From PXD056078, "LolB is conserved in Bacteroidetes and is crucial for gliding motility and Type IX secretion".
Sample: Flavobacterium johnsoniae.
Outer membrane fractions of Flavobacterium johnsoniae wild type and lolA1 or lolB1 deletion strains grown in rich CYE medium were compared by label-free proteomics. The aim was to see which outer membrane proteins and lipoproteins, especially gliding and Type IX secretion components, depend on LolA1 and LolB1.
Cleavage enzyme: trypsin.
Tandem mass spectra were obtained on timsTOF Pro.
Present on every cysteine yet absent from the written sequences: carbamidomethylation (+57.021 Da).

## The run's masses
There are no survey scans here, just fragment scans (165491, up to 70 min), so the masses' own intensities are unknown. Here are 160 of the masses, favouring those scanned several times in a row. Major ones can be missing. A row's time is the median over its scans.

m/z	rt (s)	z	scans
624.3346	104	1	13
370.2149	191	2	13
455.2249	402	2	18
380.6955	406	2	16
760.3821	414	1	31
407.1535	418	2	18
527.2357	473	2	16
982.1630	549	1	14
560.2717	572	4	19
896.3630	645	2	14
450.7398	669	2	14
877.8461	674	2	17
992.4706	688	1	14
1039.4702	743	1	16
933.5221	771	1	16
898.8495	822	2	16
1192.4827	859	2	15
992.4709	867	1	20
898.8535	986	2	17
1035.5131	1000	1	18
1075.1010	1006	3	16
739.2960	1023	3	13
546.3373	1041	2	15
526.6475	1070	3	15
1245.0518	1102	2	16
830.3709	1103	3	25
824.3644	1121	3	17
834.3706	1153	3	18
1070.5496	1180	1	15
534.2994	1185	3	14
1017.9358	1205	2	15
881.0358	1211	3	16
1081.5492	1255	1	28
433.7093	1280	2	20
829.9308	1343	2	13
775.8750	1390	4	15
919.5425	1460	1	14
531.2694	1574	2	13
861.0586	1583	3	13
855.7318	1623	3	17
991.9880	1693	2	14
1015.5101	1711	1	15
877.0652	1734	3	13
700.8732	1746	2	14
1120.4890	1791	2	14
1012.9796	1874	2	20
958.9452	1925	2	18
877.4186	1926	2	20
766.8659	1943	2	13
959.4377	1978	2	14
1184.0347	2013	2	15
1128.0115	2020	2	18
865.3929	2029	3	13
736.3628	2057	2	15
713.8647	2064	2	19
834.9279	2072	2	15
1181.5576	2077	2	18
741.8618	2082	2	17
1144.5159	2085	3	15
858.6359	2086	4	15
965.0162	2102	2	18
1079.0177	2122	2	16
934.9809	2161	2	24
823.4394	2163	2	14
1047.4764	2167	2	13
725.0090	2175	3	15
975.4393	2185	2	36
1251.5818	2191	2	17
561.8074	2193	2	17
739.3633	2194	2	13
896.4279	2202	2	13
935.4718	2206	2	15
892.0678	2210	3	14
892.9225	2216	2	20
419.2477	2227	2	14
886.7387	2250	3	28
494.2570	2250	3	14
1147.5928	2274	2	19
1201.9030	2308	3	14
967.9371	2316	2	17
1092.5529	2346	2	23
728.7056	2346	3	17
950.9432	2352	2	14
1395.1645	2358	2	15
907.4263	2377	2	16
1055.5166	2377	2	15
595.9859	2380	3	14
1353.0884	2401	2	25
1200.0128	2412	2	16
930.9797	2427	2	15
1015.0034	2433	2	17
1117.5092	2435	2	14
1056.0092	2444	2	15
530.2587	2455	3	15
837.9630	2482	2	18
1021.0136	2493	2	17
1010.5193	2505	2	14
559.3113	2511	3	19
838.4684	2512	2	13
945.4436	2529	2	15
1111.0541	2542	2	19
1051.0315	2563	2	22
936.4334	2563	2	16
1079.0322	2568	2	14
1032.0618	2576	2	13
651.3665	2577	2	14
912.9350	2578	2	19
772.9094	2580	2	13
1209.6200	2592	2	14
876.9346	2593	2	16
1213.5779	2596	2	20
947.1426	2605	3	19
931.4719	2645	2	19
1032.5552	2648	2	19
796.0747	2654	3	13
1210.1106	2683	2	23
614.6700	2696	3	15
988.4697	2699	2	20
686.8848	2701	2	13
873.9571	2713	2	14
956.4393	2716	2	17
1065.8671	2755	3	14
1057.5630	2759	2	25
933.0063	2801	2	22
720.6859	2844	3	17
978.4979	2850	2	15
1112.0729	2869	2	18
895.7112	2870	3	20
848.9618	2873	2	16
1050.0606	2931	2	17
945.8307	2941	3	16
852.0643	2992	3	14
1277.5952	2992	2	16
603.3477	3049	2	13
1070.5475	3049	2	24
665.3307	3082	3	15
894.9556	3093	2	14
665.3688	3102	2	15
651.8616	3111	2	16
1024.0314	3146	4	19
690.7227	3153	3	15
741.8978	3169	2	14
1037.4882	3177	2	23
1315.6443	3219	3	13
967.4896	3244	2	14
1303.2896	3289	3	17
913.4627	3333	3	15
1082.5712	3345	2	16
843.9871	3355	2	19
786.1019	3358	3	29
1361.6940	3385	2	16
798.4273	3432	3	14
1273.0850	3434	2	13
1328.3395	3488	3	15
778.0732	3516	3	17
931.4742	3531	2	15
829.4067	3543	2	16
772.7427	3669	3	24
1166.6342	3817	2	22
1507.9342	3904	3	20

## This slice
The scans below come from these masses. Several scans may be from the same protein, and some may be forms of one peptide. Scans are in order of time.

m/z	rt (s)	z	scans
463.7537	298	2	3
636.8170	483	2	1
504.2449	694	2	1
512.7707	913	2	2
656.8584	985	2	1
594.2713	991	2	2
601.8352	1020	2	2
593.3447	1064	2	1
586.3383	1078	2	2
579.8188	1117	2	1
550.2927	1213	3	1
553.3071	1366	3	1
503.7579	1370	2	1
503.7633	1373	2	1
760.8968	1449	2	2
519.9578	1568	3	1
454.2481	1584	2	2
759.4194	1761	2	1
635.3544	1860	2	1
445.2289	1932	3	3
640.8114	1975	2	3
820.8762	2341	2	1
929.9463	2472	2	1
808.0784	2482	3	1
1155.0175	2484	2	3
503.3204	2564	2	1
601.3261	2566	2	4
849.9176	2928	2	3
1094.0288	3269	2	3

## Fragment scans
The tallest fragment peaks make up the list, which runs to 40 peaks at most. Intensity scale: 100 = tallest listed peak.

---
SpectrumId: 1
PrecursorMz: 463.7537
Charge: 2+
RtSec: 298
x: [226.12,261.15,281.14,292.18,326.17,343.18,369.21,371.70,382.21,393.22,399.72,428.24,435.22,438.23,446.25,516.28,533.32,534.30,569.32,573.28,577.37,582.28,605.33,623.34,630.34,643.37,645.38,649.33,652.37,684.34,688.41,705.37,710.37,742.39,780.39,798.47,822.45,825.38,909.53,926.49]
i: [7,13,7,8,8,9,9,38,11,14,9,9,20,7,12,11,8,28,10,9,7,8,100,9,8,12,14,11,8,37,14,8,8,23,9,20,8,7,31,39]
Candidate sequences:
1. ALHAVSSGGK: 99%
Source protein: Two component transcriptional regulator, LuxR family (SAMN05444388_102156, A0A1M5ILD6)
Matched peaks:
371.70  y8++
393.22  b4
428.24  y9++
435.22  y5
516.28  y6-H2O
534.30  y6
605.33  y7
705.37  b8-H2O
742.39  y8
780.39  b9

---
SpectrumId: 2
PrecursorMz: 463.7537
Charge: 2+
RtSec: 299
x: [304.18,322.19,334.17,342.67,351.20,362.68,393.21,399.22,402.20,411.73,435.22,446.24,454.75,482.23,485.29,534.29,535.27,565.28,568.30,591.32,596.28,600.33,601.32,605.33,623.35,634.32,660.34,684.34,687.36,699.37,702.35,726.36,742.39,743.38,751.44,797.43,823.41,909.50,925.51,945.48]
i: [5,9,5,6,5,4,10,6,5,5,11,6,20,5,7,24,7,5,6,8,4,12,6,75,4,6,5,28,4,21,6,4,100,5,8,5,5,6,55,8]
The same precursor as scan 1 and at about the same time. Recurring here: scan 1's y5, y6, y7 and y8.
Candidate sequences:
1. ALHAVSSGGK: 90%
Source protein: Two component transcriptional regulator, LuxR family (SAMN05444388_102156, A0A1M5ILD6)
Matched peaks:
304.18  b3-H2O
322.19  b3
435.22  y5
454.75  p-H2O++
534.29  y6
605.33  y7
742.39  y8

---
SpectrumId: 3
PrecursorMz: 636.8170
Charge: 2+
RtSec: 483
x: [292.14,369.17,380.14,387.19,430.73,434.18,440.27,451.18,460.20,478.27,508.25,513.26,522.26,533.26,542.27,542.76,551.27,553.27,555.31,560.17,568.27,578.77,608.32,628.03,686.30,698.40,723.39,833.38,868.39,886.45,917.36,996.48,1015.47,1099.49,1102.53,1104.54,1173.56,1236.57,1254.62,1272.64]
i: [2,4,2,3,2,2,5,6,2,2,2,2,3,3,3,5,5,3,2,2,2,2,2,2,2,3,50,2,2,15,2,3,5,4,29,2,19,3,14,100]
Candidate sequences:
1. VASEYPADHKR: 95%
Source protein: Candidate maltose phosphorylase Glycoside hydrolase family 65 (Fjoh_1401, A5FK38)
Matched peaks:
387.19  b4
440.27  y3
451.18  internal ASEY
508.25  y8++
542.76  y9-H2O++
555.31  y4
578.77  y10-NH3++
608.32  y5-H2O
723.39  y6
833.38  b8
886.45  y7
1102.53  y9
1173.56  y10
1272.64  p

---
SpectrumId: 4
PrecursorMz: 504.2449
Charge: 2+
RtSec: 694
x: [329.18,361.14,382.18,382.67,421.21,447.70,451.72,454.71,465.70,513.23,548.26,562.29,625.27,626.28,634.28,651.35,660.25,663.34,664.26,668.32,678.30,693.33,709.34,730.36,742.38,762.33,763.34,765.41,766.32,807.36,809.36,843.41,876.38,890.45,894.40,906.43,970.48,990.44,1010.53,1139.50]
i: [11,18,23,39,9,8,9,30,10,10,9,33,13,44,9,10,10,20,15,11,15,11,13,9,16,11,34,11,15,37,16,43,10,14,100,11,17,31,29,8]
Candidate sequences:
1. ISNMTDQAK: 99%
Source protein: Alpha-2-macroglobulin domain protein (Fjoh_0415, A5FMW7)
Matched peaks:
329.18  y3-NH3
447.70  y8++
562.29  y5
693.33  y6
807.36  y7
876.38  y8-H2O
894.40  y8

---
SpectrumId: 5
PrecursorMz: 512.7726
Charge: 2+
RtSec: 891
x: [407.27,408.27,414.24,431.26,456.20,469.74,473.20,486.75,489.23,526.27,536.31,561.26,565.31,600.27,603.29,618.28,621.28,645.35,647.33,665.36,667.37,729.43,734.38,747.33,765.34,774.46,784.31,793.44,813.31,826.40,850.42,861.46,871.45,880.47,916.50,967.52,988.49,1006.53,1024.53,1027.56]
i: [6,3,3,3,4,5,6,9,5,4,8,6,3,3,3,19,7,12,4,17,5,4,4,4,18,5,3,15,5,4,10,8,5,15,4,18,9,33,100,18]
Candidate sequences:
1. GSSKEEFLK: 99%
Source protein: Two component transcriptional regulator, LuxR family (SAMN05444388_102156, A0A1M5ILD6)
Matched peaks:
407.27  y3
489.23  b5
536.31  y4
600.27  b6-H2O
618.28  b6
647.33  y5-H2O
665.36  y5
747.33  b7-H2O
765.34  b7
793.44  y6
880.47  y7
967.52  y8

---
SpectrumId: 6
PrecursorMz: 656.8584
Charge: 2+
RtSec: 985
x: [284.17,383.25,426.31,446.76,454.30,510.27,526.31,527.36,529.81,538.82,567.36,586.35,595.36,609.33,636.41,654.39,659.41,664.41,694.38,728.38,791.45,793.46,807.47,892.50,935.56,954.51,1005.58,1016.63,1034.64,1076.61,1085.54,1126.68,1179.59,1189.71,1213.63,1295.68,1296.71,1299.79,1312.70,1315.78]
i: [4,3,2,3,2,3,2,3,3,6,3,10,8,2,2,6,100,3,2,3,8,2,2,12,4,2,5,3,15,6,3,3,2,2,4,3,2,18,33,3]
Candidate sequences:
1. VKNDQLHFSPK: 60%
Source protein: Candidate maltose phosphorylase Glycoside hydrolase family 65 (Fjoh_1401, A5FK38), if the peptide is right
Matched peaks:
1085.54  y9
1213.63  y10
1312.70  p

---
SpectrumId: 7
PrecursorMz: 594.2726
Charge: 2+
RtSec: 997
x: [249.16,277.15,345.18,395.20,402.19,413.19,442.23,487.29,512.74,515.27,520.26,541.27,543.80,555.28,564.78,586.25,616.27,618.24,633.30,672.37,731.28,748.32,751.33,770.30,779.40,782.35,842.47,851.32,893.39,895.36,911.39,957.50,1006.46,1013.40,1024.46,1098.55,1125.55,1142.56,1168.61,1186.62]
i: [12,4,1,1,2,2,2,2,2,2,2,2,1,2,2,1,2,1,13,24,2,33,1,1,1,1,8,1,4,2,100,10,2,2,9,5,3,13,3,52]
Candidate sequences:
1. YIYDNENTR: 99%
Source protein: Alpha-2-macroglobulin domain protein (Fjoh_0415, A5FMW7)
Matched peaks:
249.16  a2
277.15  b2
512.74  y8++
616.27  y5-NH3
633.30  y5
731.28  y6-NH3
748.32  y6
893.39  y7-H2O
911.39  y7
1006.46  y8-H2O
1024.46  y8

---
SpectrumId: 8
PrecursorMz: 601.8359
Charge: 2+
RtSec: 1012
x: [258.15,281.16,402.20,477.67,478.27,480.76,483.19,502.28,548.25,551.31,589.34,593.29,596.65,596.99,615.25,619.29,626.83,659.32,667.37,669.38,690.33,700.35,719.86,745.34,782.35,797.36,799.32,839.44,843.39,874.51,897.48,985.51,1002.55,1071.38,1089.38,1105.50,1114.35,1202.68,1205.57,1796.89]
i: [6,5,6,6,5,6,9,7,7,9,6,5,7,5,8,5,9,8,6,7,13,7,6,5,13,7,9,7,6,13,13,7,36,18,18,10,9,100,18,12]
Candidate sequences:
1. TVENEEILKK: 60%
Source protein: Alpha-2-macroglobulin domain protein (Fjoh_0415, A5FMW7), if the peptide is right
Matched peaks:
551.31  y9++
797.36  b7-H2O
985.51  y8-NH3
1002.55  y8

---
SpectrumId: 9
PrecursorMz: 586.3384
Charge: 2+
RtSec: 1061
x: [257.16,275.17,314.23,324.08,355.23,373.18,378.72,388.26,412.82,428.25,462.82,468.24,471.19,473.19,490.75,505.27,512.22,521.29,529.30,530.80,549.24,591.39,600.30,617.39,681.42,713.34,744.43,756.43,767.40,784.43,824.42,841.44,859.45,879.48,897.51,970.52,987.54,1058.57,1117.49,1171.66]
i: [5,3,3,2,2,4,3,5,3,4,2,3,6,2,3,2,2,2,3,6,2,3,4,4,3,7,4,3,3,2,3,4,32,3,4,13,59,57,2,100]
Candidate sequences:
1. IAKDENLLQK: 99%
Source protein: Alpha-2-macroglobulin domain protein (Fjoh_0415, A5FMW7)
Matched peaks:
257.16  y2-H2O
275.17  y2
355.23  internal LLQ
388.26  y3
428.25  b4
744.43  y6
767.40  b7-NH3
784.43  b7
841.44  y7-H2O
859.45  y7
879.48  b8-H2O
897.51  b8
970.52  y8-NH3
987.54  y8
1058.57  y9

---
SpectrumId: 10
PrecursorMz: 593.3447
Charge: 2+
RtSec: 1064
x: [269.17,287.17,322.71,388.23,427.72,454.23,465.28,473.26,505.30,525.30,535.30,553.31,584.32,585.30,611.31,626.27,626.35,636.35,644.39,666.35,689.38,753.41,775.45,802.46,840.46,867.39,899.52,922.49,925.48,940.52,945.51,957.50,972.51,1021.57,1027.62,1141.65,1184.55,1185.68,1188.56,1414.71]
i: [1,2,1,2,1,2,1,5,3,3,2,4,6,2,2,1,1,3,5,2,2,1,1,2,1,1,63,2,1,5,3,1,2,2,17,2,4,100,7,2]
Candidate sequences:
1. TGKPLENVTVK: 99%
Source protein: Alpha-2-macroglobulin domain protein (Fjoh_0415, A5FMW7)
Matched peaks:
269.17  b3-H2O
287.17  b3
505.30  y9-H2O++
626.35  b6
689.38  y6
802.46  y7
899.52  y8
922.49  b9-H2O
940.52  b9
1021.57  b10-H2O
1027.62  y9
1185.68  p

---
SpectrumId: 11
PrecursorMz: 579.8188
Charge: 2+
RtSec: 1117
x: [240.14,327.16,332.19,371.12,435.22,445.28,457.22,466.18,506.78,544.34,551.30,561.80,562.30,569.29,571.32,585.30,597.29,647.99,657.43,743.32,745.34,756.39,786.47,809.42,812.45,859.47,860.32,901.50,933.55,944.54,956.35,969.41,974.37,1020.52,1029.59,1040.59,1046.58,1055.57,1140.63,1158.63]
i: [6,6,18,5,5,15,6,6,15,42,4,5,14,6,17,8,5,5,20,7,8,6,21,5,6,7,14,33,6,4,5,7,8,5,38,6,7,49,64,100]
Candidate sequences:
1. EKDEIVINAK: 99%
Source protein: Alpha-2-macroglobulin domain protein (Fjoh_0415, A5FMW7)
Matched peaks:
240.14  b2-H2O
332.19  y3
445.28  y4
506.78  y9-NH3++
544.34  y5
571.32  p-NH3++
597.29  b5-H2O
657.43  y6
786.47  y7
901.50  y8
1029.59  y9
1158.63  p

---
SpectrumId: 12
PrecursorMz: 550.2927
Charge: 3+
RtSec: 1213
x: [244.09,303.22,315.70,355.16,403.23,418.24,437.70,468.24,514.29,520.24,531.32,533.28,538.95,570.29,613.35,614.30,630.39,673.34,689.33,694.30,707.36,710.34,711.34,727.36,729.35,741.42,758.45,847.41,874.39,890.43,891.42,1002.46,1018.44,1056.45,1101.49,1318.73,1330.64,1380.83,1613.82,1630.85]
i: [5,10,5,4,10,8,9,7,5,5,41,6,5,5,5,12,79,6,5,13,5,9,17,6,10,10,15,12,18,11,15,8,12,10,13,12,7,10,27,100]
Candidate sequences:
1. QDKIENYQVLDRK: 99%
Source protein: Alpha-2-macroglobulin domain protein (Fjoh_0415, A5FMW7)
Matched peaks:
244.09  b2
303.22  y2
315.70  y5++
355.16  b3-NH3
418.24  y3
437.70  b7-NH3++
468.24  b4-NH3
514.29  y4-NH3
520.24  internal IENY
531.32  y4
630.39  y5
710.34  b6-H2O
711.34  b6-NH3
741.42  y6-NH3
758.45  y6
874.39  b7-NH3
891.42  b7
1002.46  b8-NH3

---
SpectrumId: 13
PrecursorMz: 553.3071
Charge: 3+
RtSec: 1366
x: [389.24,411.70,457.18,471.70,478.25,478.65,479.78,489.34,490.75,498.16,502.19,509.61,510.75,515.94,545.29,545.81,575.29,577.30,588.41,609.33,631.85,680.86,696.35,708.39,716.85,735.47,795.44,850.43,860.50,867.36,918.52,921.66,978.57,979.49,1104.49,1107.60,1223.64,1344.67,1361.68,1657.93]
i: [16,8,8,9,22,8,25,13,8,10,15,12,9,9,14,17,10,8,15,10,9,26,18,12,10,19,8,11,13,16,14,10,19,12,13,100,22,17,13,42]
Candidate sequences:
1. LLAHNKDAVSGYLEK: 90%
Source protein: Alpha-2-macroglobulin domain protein (Fjoh_0415, A5FMW7)
Matched peaks:
389.24  y3
545.29  b11-NH3++
609.33  y5
680.86  y12++
696.35  y6
795.44  y7
1223.64  y11

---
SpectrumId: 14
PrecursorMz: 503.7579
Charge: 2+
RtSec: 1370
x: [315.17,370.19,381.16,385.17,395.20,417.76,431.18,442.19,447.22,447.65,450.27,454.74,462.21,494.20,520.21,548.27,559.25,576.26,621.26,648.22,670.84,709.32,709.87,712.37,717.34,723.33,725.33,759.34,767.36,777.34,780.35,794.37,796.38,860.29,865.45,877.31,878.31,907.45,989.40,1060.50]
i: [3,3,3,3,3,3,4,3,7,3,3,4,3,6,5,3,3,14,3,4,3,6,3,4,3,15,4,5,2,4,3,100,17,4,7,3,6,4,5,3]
Candidate sequences:
1. VIAFENEGK: 90%
Source protein: Alpha-2-macroglobulin domain protein (Fjoh_0415, A5FMW7)
Matched peaks:
315.17  y3-H2O
447.22  y4
520.21  internal FENE
576.26  y5
723.33  y6
777.34  y7-NH3
794.37  y7
907.45  y8

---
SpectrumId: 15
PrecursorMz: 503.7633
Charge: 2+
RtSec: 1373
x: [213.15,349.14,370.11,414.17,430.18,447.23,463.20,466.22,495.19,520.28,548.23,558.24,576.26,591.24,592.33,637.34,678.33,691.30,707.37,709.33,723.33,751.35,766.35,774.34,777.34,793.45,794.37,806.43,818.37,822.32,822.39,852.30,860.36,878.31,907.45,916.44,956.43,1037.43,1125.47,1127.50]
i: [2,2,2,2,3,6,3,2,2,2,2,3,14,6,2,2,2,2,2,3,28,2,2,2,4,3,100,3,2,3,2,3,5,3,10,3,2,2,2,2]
Same precursor as scan 14 and at about the same time. Recurring here: that scan's y5, y6, y7 and y8.
Candidate sequences:
1. VIAFENEGK: 99%
Source protein: Alpha-2-macroglobulin domain protein (Fjoh_0415, A5FMW7)
Matched peaks:
576.26  y5
723.33  y6
777.34  y7-NH3
794.37  y7
907.45  y8

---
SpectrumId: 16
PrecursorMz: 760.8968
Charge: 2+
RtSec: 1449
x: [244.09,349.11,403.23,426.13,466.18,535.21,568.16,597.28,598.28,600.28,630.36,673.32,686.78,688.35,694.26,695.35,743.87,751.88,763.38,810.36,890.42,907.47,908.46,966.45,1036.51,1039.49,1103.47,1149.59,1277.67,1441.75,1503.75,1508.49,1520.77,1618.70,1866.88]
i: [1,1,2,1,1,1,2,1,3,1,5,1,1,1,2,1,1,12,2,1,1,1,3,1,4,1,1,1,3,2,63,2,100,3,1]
Candidate sequences:
1. QDKIENYQVLDR: 90%
Source protein: Alpha-2-macroglobulin domain protein (Fjoh_0415, A5FMW7)
Matched peaks:
244.09  b2
403.23  y3
630.36  y5
688.35  y11-NH3++
907.47  y7
1036.51  y8
1149.59  y9
1520.77  p

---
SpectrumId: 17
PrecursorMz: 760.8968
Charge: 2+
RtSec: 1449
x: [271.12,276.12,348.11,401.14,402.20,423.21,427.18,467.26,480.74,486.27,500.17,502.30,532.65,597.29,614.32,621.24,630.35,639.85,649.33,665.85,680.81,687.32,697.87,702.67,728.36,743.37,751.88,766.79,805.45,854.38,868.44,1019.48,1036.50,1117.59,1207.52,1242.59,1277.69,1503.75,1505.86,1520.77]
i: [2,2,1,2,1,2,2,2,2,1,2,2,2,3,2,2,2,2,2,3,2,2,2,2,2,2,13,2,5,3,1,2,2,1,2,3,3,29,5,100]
Candidate sequences:
1. QDKIENYQVLDR: 90%
Source protein: Alpha-2-macroglobulin domain protein (Fjoh_0415, A5FMW7)
Matched peaks:
467.26  b4-H2O
502.30  y4
597.29  b5-NH3
614.32  b5
630.35  y5
728.36  b6
751.88  p-H2O++
1019.48  b8
1036.50  y8
1277.69  y10
1520.77  p

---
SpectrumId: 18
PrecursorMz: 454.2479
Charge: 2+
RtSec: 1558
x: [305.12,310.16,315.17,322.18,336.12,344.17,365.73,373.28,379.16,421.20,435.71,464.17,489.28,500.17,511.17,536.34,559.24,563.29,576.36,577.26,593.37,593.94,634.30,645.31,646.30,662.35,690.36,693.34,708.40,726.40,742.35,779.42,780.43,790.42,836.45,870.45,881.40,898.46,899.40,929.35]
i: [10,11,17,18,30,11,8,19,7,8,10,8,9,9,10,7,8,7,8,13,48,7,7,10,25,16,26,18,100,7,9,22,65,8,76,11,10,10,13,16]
Candidate sequences:
1. AGADGYLLK: 99%
Source protein: Two component transcriptional regulator, LuxR family (SAMN05444388_102156, A0A1M5ILD6)
Matched peaks:
336.12  internal DGY
373.28  y3
536.34  y4
593.37  y5
708.40  y6
779.42  y7
836.45  y8

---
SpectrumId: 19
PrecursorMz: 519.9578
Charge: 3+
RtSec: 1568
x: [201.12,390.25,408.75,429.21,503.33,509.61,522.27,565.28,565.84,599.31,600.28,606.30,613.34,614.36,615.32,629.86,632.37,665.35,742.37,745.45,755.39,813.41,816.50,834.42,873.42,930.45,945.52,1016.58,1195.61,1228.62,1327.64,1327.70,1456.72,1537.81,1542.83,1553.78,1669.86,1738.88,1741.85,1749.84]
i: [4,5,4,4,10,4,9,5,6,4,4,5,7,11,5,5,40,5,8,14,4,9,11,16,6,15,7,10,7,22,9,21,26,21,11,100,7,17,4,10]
Candidate sequences:
1. GNKEIAEALEISKR: 99%
Source protein: Two component transcriptional regulator, LuxR family (SAMN05444388_102156, A0A1M5ILD6)
Matched peaks:
390.25  y3
408.75  y7++
429.21  b4
503.33  y4
613.34  b6
614.36  y5-H2O
629.86  y11++
632.37  y5
742.37  b7
745.45  y6
813.41  b8
816.50  y7
945.52  y8
1016.58  y9
Probable co-eluting peptide: IVEANPEVVSHNMETVRR/4 at m/z 520.77, with y10 1228.62, y11 1327.70, y13 1553.78, b16 1749.84

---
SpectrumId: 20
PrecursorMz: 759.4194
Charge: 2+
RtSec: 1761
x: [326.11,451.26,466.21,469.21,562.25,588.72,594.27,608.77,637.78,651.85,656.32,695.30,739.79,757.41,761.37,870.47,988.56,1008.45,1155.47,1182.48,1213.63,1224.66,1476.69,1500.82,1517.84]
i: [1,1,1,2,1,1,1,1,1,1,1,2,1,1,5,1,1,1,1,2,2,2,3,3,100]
Candidate sequences:
1. IFNRPEIETISAK: 60%
Source protein: Alpha-2-macroglobulin domain protein (Fjoh_0415, A5FMW7), if the peptide is right
Matched peaks:
757.41  b6
870.47  b7
1517.84  p

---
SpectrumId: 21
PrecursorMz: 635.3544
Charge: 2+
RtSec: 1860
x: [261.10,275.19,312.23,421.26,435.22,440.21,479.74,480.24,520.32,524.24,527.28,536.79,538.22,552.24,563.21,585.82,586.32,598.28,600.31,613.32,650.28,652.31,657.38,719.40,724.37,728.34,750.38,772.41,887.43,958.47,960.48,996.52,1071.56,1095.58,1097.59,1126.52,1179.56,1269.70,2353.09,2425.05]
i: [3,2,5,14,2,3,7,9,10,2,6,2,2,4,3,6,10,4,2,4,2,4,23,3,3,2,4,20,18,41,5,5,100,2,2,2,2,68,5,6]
Candidate sequences:
1. VVLADDHVFVR: 99%
Source protein: Two component transcriptional regulator, LuxR family (SAMN05444388_102156, A0A1M5ILD6)
Matched peaks:
312.23  b3
421.26  y3
435.22  y7-H2O++
479.74  y8++
520.32  y4
527.28  y9-H2O++
585.82  y10++
613.32  b6
657.38  y5
750.38  b7
772.41  y6
887.43  y7
958.47  y8
996.52  b9
1071.56  y9
1095.58  b10
1269.70  p

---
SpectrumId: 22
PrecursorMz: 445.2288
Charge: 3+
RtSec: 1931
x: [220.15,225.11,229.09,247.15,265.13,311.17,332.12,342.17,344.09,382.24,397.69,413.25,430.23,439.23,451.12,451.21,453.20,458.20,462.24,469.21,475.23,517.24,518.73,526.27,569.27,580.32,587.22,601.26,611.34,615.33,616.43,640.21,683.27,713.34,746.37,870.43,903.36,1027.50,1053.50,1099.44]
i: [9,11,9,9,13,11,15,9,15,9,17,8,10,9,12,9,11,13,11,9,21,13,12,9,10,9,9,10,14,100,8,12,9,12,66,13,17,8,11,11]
Candidate sequences: no reliable match

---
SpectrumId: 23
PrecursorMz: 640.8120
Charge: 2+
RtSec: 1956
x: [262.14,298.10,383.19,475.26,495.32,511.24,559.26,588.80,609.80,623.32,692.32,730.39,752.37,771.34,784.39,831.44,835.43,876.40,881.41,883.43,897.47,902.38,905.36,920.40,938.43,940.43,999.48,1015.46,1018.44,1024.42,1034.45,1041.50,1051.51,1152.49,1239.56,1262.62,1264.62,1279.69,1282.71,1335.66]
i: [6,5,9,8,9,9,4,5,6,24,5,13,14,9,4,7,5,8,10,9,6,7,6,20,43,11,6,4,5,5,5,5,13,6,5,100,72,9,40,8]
Candidate sequences:
1. QTLGEEMMITK: 99%
Source protein: Two component transcriptional regulator, LuxR family (SAMN05444388_102156, A0A1M5ILD6)
Matched peaks:
383.19  b4-NH3
475.26  y4-NH3
511.24  b5-H2O
623.32  y5
752.37  y6
771.34  b7-H2O
881.41  y7
902.38  b8-H2O
920.40  b8
938.43  y8
1015.46  b9-H2O
1051.51  y9

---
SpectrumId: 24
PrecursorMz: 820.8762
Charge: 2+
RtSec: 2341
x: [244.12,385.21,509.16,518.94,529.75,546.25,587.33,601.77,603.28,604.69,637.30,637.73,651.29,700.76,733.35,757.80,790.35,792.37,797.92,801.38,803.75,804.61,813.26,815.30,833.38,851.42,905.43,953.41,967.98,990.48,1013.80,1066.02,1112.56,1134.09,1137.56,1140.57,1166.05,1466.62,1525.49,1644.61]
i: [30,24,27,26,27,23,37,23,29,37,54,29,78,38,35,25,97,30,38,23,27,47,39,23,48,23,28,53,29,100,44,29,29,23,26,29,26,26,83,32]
Candidate sequences:
1. SSESLFSIGNGAMGQR: 35%
Source protein: Candidate maltose phosphorylase Glycoside hydrolase family 65 (Fjoh_1401, A5FK38), if the peptide is right
Matched peaks:
651.29  b6
733.35  y7
790.35  y8
851.42  b8
990.48  y10
1137.56  y11

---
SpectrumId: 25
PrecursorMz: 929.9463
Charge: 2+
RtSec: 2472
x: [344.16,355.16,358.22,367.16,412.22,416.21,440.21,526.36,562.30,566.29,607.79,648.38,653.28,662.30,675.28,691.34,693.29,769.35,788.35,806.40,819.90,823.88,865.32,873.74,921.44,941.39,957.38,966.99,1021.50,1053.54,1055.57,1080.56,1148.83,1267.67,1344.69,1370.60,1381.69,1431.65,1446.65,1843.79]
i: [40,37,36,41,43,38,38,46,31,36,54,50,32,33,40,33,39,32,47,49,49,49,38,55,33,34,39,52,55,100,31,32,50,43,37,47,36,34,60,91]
Candidate sequences:
1. DSFQNTIESTTNFNIK: 85%
Source protein: Alpha-2-macroglobulin domain protein (Fjoh_0415, A5FMW7)
Matched peaks:
344.16  internal QNT
675.28  b6-H2O
691.34  y12++
693.29  b6
788.35  b7-H2O
819.90  y14-H2O++
921.44  p-NH3++
1053.54  y9
1267.67  y11
1381.69  y12

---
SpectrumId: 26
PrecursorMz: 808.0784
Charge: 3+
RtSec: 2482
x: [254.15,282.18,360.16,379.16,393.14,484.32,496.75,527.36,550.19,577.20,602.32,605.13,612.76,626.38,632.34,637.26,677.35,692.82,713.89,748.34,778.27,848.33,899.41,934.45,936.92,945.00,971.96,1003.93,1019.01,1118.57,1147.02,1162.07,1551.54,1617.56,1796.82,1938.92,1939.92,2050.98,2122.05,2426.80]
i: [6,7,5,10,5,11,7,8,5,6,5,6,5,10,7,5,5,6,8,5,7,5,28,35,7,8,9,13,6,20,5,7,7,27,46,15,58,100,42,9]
Candidate sequences:
1. VSLALAAPSVMKEESNFDEGTVK: 90%
Source protein: Alpha-2-macroglobulin domain protein (Fjoh_0415, A5FMW7)
Matched peaks:
282.18  b3-H2O
484.32  b5
626.38  b7
713.89  b14++
748.34  y13-H2O++
934.45  y17++
1118.57  y21++
1162.07  y22++
1796.82  y16
1938.92  y18

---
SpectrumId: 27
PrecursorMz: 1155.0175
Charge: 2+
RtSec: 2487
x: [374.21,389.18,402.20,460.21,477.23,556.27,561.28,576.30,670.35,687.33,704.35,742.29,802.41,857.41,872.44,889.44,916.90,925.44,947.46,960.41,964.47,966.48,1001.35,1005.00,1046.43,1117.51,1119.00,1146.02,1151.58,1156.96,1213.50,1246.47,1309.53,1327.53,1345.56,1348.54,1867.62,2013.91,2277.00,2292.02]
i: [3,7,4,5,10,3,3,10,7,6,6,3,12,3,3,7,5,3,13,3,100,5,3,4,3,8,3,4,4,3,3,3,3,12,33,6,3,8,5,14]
Candidate sequences: no confident match

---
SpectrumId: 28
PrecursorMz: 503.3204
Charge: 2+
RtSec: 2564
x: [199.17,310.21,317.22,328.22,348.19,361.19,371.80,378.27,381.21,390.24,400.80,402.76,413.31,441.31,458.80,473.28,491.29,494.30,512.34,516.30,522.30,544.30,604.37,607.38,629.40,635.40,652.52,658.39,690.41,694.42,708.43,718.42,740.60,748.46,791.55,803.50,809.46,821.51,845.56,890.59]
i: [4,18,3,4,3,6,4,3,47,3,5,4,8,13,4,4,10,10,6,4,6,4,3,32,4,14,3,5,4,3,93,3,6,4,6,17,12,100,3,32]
Candidate sequences:
1. AILTLIYAK: 99%
Source protein: Alpha-2-macroglobulin domain protein (Fjoh_0415, A5FMW7)
Matched peaks:
310.21  internal ILT-H2O
328.22  internal ILT
348.19  internal IYA
381.21  y3
458.80  y8-H2O++
491.29  internal TLIY
494.30  y4
512.34  b5
607.38  y5
690.41  y6-H2O
708.43  y6
803.50  y7-H2O
821.51  y7

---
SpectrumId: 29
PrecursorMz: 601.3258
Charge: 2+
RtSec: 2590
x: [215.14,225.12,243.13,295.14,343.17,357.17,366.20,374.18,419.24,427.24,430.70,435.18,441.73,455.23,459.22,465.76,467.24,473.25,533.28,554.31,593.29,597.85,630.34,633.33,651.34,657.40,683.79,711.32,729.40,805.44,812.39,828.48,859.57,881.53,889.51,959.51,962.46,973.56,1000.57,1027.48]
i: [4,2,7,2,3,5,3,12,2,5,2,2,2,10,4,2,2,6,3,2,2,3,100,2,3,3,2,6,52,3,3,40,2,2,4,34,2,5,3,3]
Candidate sequences:
1. ELMVVPNFPR: 99%
Source protein: Alpha-2-macroglobulin domain protein (Fjoh_0415, A5FMW7)
Matched peaks:
215.14  a2
243.13  b2
374.18  b3
419.24  y3
427.24  internal MVVP
455.23  b4-H2O
473.25  b4
533.28  y4
554.31  b5-H2O
630.34  y5
729.40  y6
828.48  y7
959.51  y8

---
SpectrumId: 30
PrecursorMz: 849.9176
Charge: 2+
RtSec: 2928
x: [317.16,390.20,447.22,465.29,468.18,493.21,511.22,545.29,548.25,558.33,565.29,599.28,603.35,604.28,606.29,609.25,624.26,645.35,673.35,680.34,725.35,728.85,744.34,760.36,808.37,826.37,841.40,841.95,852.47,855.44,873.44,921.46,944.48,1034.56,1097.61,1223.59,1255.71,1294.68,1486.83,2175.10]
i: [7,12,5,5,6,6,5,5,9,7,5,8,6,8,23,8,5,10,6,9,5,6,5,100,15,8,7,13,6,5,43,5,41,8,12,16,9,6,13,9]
Candidate sequences:
1. FTIDFMALPSNNNSK: 60%
Source protein: Alpha-2-macroglobulin domain protein (Fjoh_0415, A5FMW7), if the peptide is right
Matched peaks:
606.29  b5-H2O
760.36  y7
808.37  b7-H2O
826.37  b7
841.40  p-NH3++
855.44  y8-H2O
873.44  y8
921.46  b8-H2O
944.48  y9

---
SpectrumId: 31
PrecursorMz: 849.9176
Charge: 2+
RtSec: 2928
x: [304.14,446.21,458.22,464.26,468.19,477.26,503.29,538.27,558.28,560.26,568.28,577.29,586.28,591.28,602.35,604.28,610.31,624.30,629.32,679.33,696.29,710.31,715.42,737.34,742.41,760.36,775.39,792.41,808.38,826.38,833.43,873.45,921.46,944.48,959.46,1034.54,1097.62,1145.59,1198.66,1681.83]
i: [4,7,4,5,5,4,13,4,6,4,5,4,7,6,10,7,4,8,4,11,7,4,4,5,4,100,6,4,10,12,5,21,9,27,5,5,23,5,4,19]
Candidate sequences:
1. FTIDFMALPSNNNSK: 90%
Source protein: Alpha-2-macroglobulin domain protein (Fjoh_0415, A5FMW7)
Matched peaks:
538.27  y10++
624.30  b5
737.34  b6-H2O
760.36  y7
808.38  b7-H2O
826.38  b7
873.45  y8
921.46  b8-H2O
944.48  y9

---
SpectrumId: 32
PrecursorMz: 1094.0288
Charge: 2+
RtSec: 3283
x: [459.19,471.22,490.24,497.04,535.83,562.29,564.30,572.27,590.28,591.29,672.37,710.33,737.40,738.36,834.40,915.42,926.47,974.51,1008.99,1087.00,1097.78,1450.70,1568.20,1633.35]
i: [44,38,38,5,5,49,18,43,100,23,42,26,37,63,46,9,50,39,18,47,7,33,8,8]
Candidate sequences:
1. EFEALFPYEINENPFAEK: 60%
Source protein: Alpha-2-macroglobulin domain protein (Fjoh_0415, A5FMW7), if the peptide is right
Matched peaks:
459.19  b4-H2O
562.29  a5
572.27  b5-H2O
590.28  b5
834.40  b7
1450.70  y12

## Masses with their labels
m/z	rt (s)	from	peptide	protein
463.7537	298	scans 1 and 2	ALHAVSSGGK	Two component transcriptional regulator, LuxR family (A0A1M5ILD6)
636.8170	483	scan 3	VASEYPADHKR	Candidate maltose phosphorylase Glycoside hydrolase family 65 (A5FK38)
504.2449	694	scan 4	ISNMTDQAK	Alpha-2-macroglobulin domain protein (A5FMW7)
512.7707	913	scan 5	GSSKEEFLK	Two component transcriptional regulator, LuxR family (A0A1M5ILD6)
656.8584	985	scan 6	VKNDQLHFSPK (uncertain)	Candidate maltose phosphorylase Glycoside hydrolase family 65 (A5FK38), if the peptide is right
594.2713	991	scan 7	YIYDNENTR	Alpha-2-macroglobulin domain protein (A5FMW7)
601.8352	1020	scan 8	TVENEEILKK (uncertain)	Alpha-2-macroglobulin domain protein (A5FMW7), if the peptide is right
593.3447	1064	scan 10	TGKPLENVTVK	Alpha-2-macroglobulin domain protein (A5FMW7)
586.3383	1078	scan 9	IAKDENLLQK	Alpha-2-macroglobulin domain protein (A5FMW7)
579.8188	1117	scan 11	EKDEIVINAK	Alpha-2-macroglobulin domain protein (A5FMW7)
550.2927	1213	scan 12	QDKIENYQVLDRK	Alpha-2-macroglobulin domain protein (A5FMW7)
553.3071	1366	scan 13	LLAHNKDAVSGYLEK	Alpha-2-macroglobulin domain protein (A5FMW7)
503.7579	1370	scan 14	VIAFENEGK	Alpha-2-macroglobulin domain protein (A5FMW7)
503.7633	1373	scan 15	VIAFENEGK	Alpha-2-macroglobulin domain protein (A5FMW7)
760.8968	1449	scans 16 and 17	QDKIENYQVLDR	Alpha-2-macroglobulin domain protein (A5FMW7)
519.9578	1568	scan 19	GNKEIAEALEISKR	Two component transcriptional regulator, LuxR family (A0A1M5ILD6)
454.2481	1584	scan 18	AGADGYLLK	Two component transcriptional regulator, LuxR family (A0A1M5ILD6)
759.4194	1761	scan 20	IFNRPEIETISAK (uncertain)	Alpha-2-macroglobulin domain protein (A5FMW7), if the peptide is right
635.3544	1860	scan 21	VVLADDHVFVR	Two component transcriptional regulator, LuxR family (A0A1M5ILD6)
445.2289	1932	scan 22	unassigned	-
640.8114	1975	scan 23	QTLGEEMMITK	Two component transcriptional regulator, LuxR family (A0A1M5ILD6)
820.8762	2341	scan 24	SSESLFSIGNGAMGQR (only a guess)	Candidate maltose phosphorylase Glycoside hydrolase family 65 (A5FK38), if the peptide is right
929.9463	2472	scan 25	DSFQNTIESTTNFNIK	Alpha-2-macroglobulin domain protein (A5FMW7)
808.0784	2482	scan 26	VSLALAAPSVMKEESNFDEGTVK	Alpha-2-macroglobulin domain protein (A5FMW7)
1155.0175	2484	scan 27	unassigned	-
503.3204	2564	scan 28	AILTLIYAK	Alpha-2-macroglobulin domain protein (A5FMW7)
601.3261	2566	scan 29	ELMVVPNFPR	Alpha-2-macroglobulin domain protein (A5FMW7)
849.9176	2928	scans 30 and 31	FTIDFMALPSNNNSK	Alpha-2-macroglobulin domain protein (A5FMW7)
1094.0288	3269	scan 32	EFEALFPYEINENPFAEK (uncertain)	Alpha-2-macroglobulin domain protein (A5FMW7), if the peptide is right

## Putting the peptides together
- Scans 1, 2, 5, 18, 19, 21 and 23: 6 peptides of Two component transcriptional regulator, LuxR family (SAMN05444388_102156, A0A1M5ILD6). These scans cover residues 7-17, 99-126, 151-161 and 175-188 of its 219 residues.
- Scans 4, 7, 9, 10, 11, 12, 13, 14, 15, 16, 17, 25, 26, 28, 29 and 31: 14 peptides of Alpha-2-macroglobulin domain protein (Fjoh_0415, A5FMW7). These scans cover residues 27-35, 98-106, 304-313, 377-385, 496-519, 772-786, 943-958, 1205-1227, 1347-1361, 1368-1377 and 1381-1399 of its 2084 residues. Scans 8, 20, 30 and 32 may belong here too.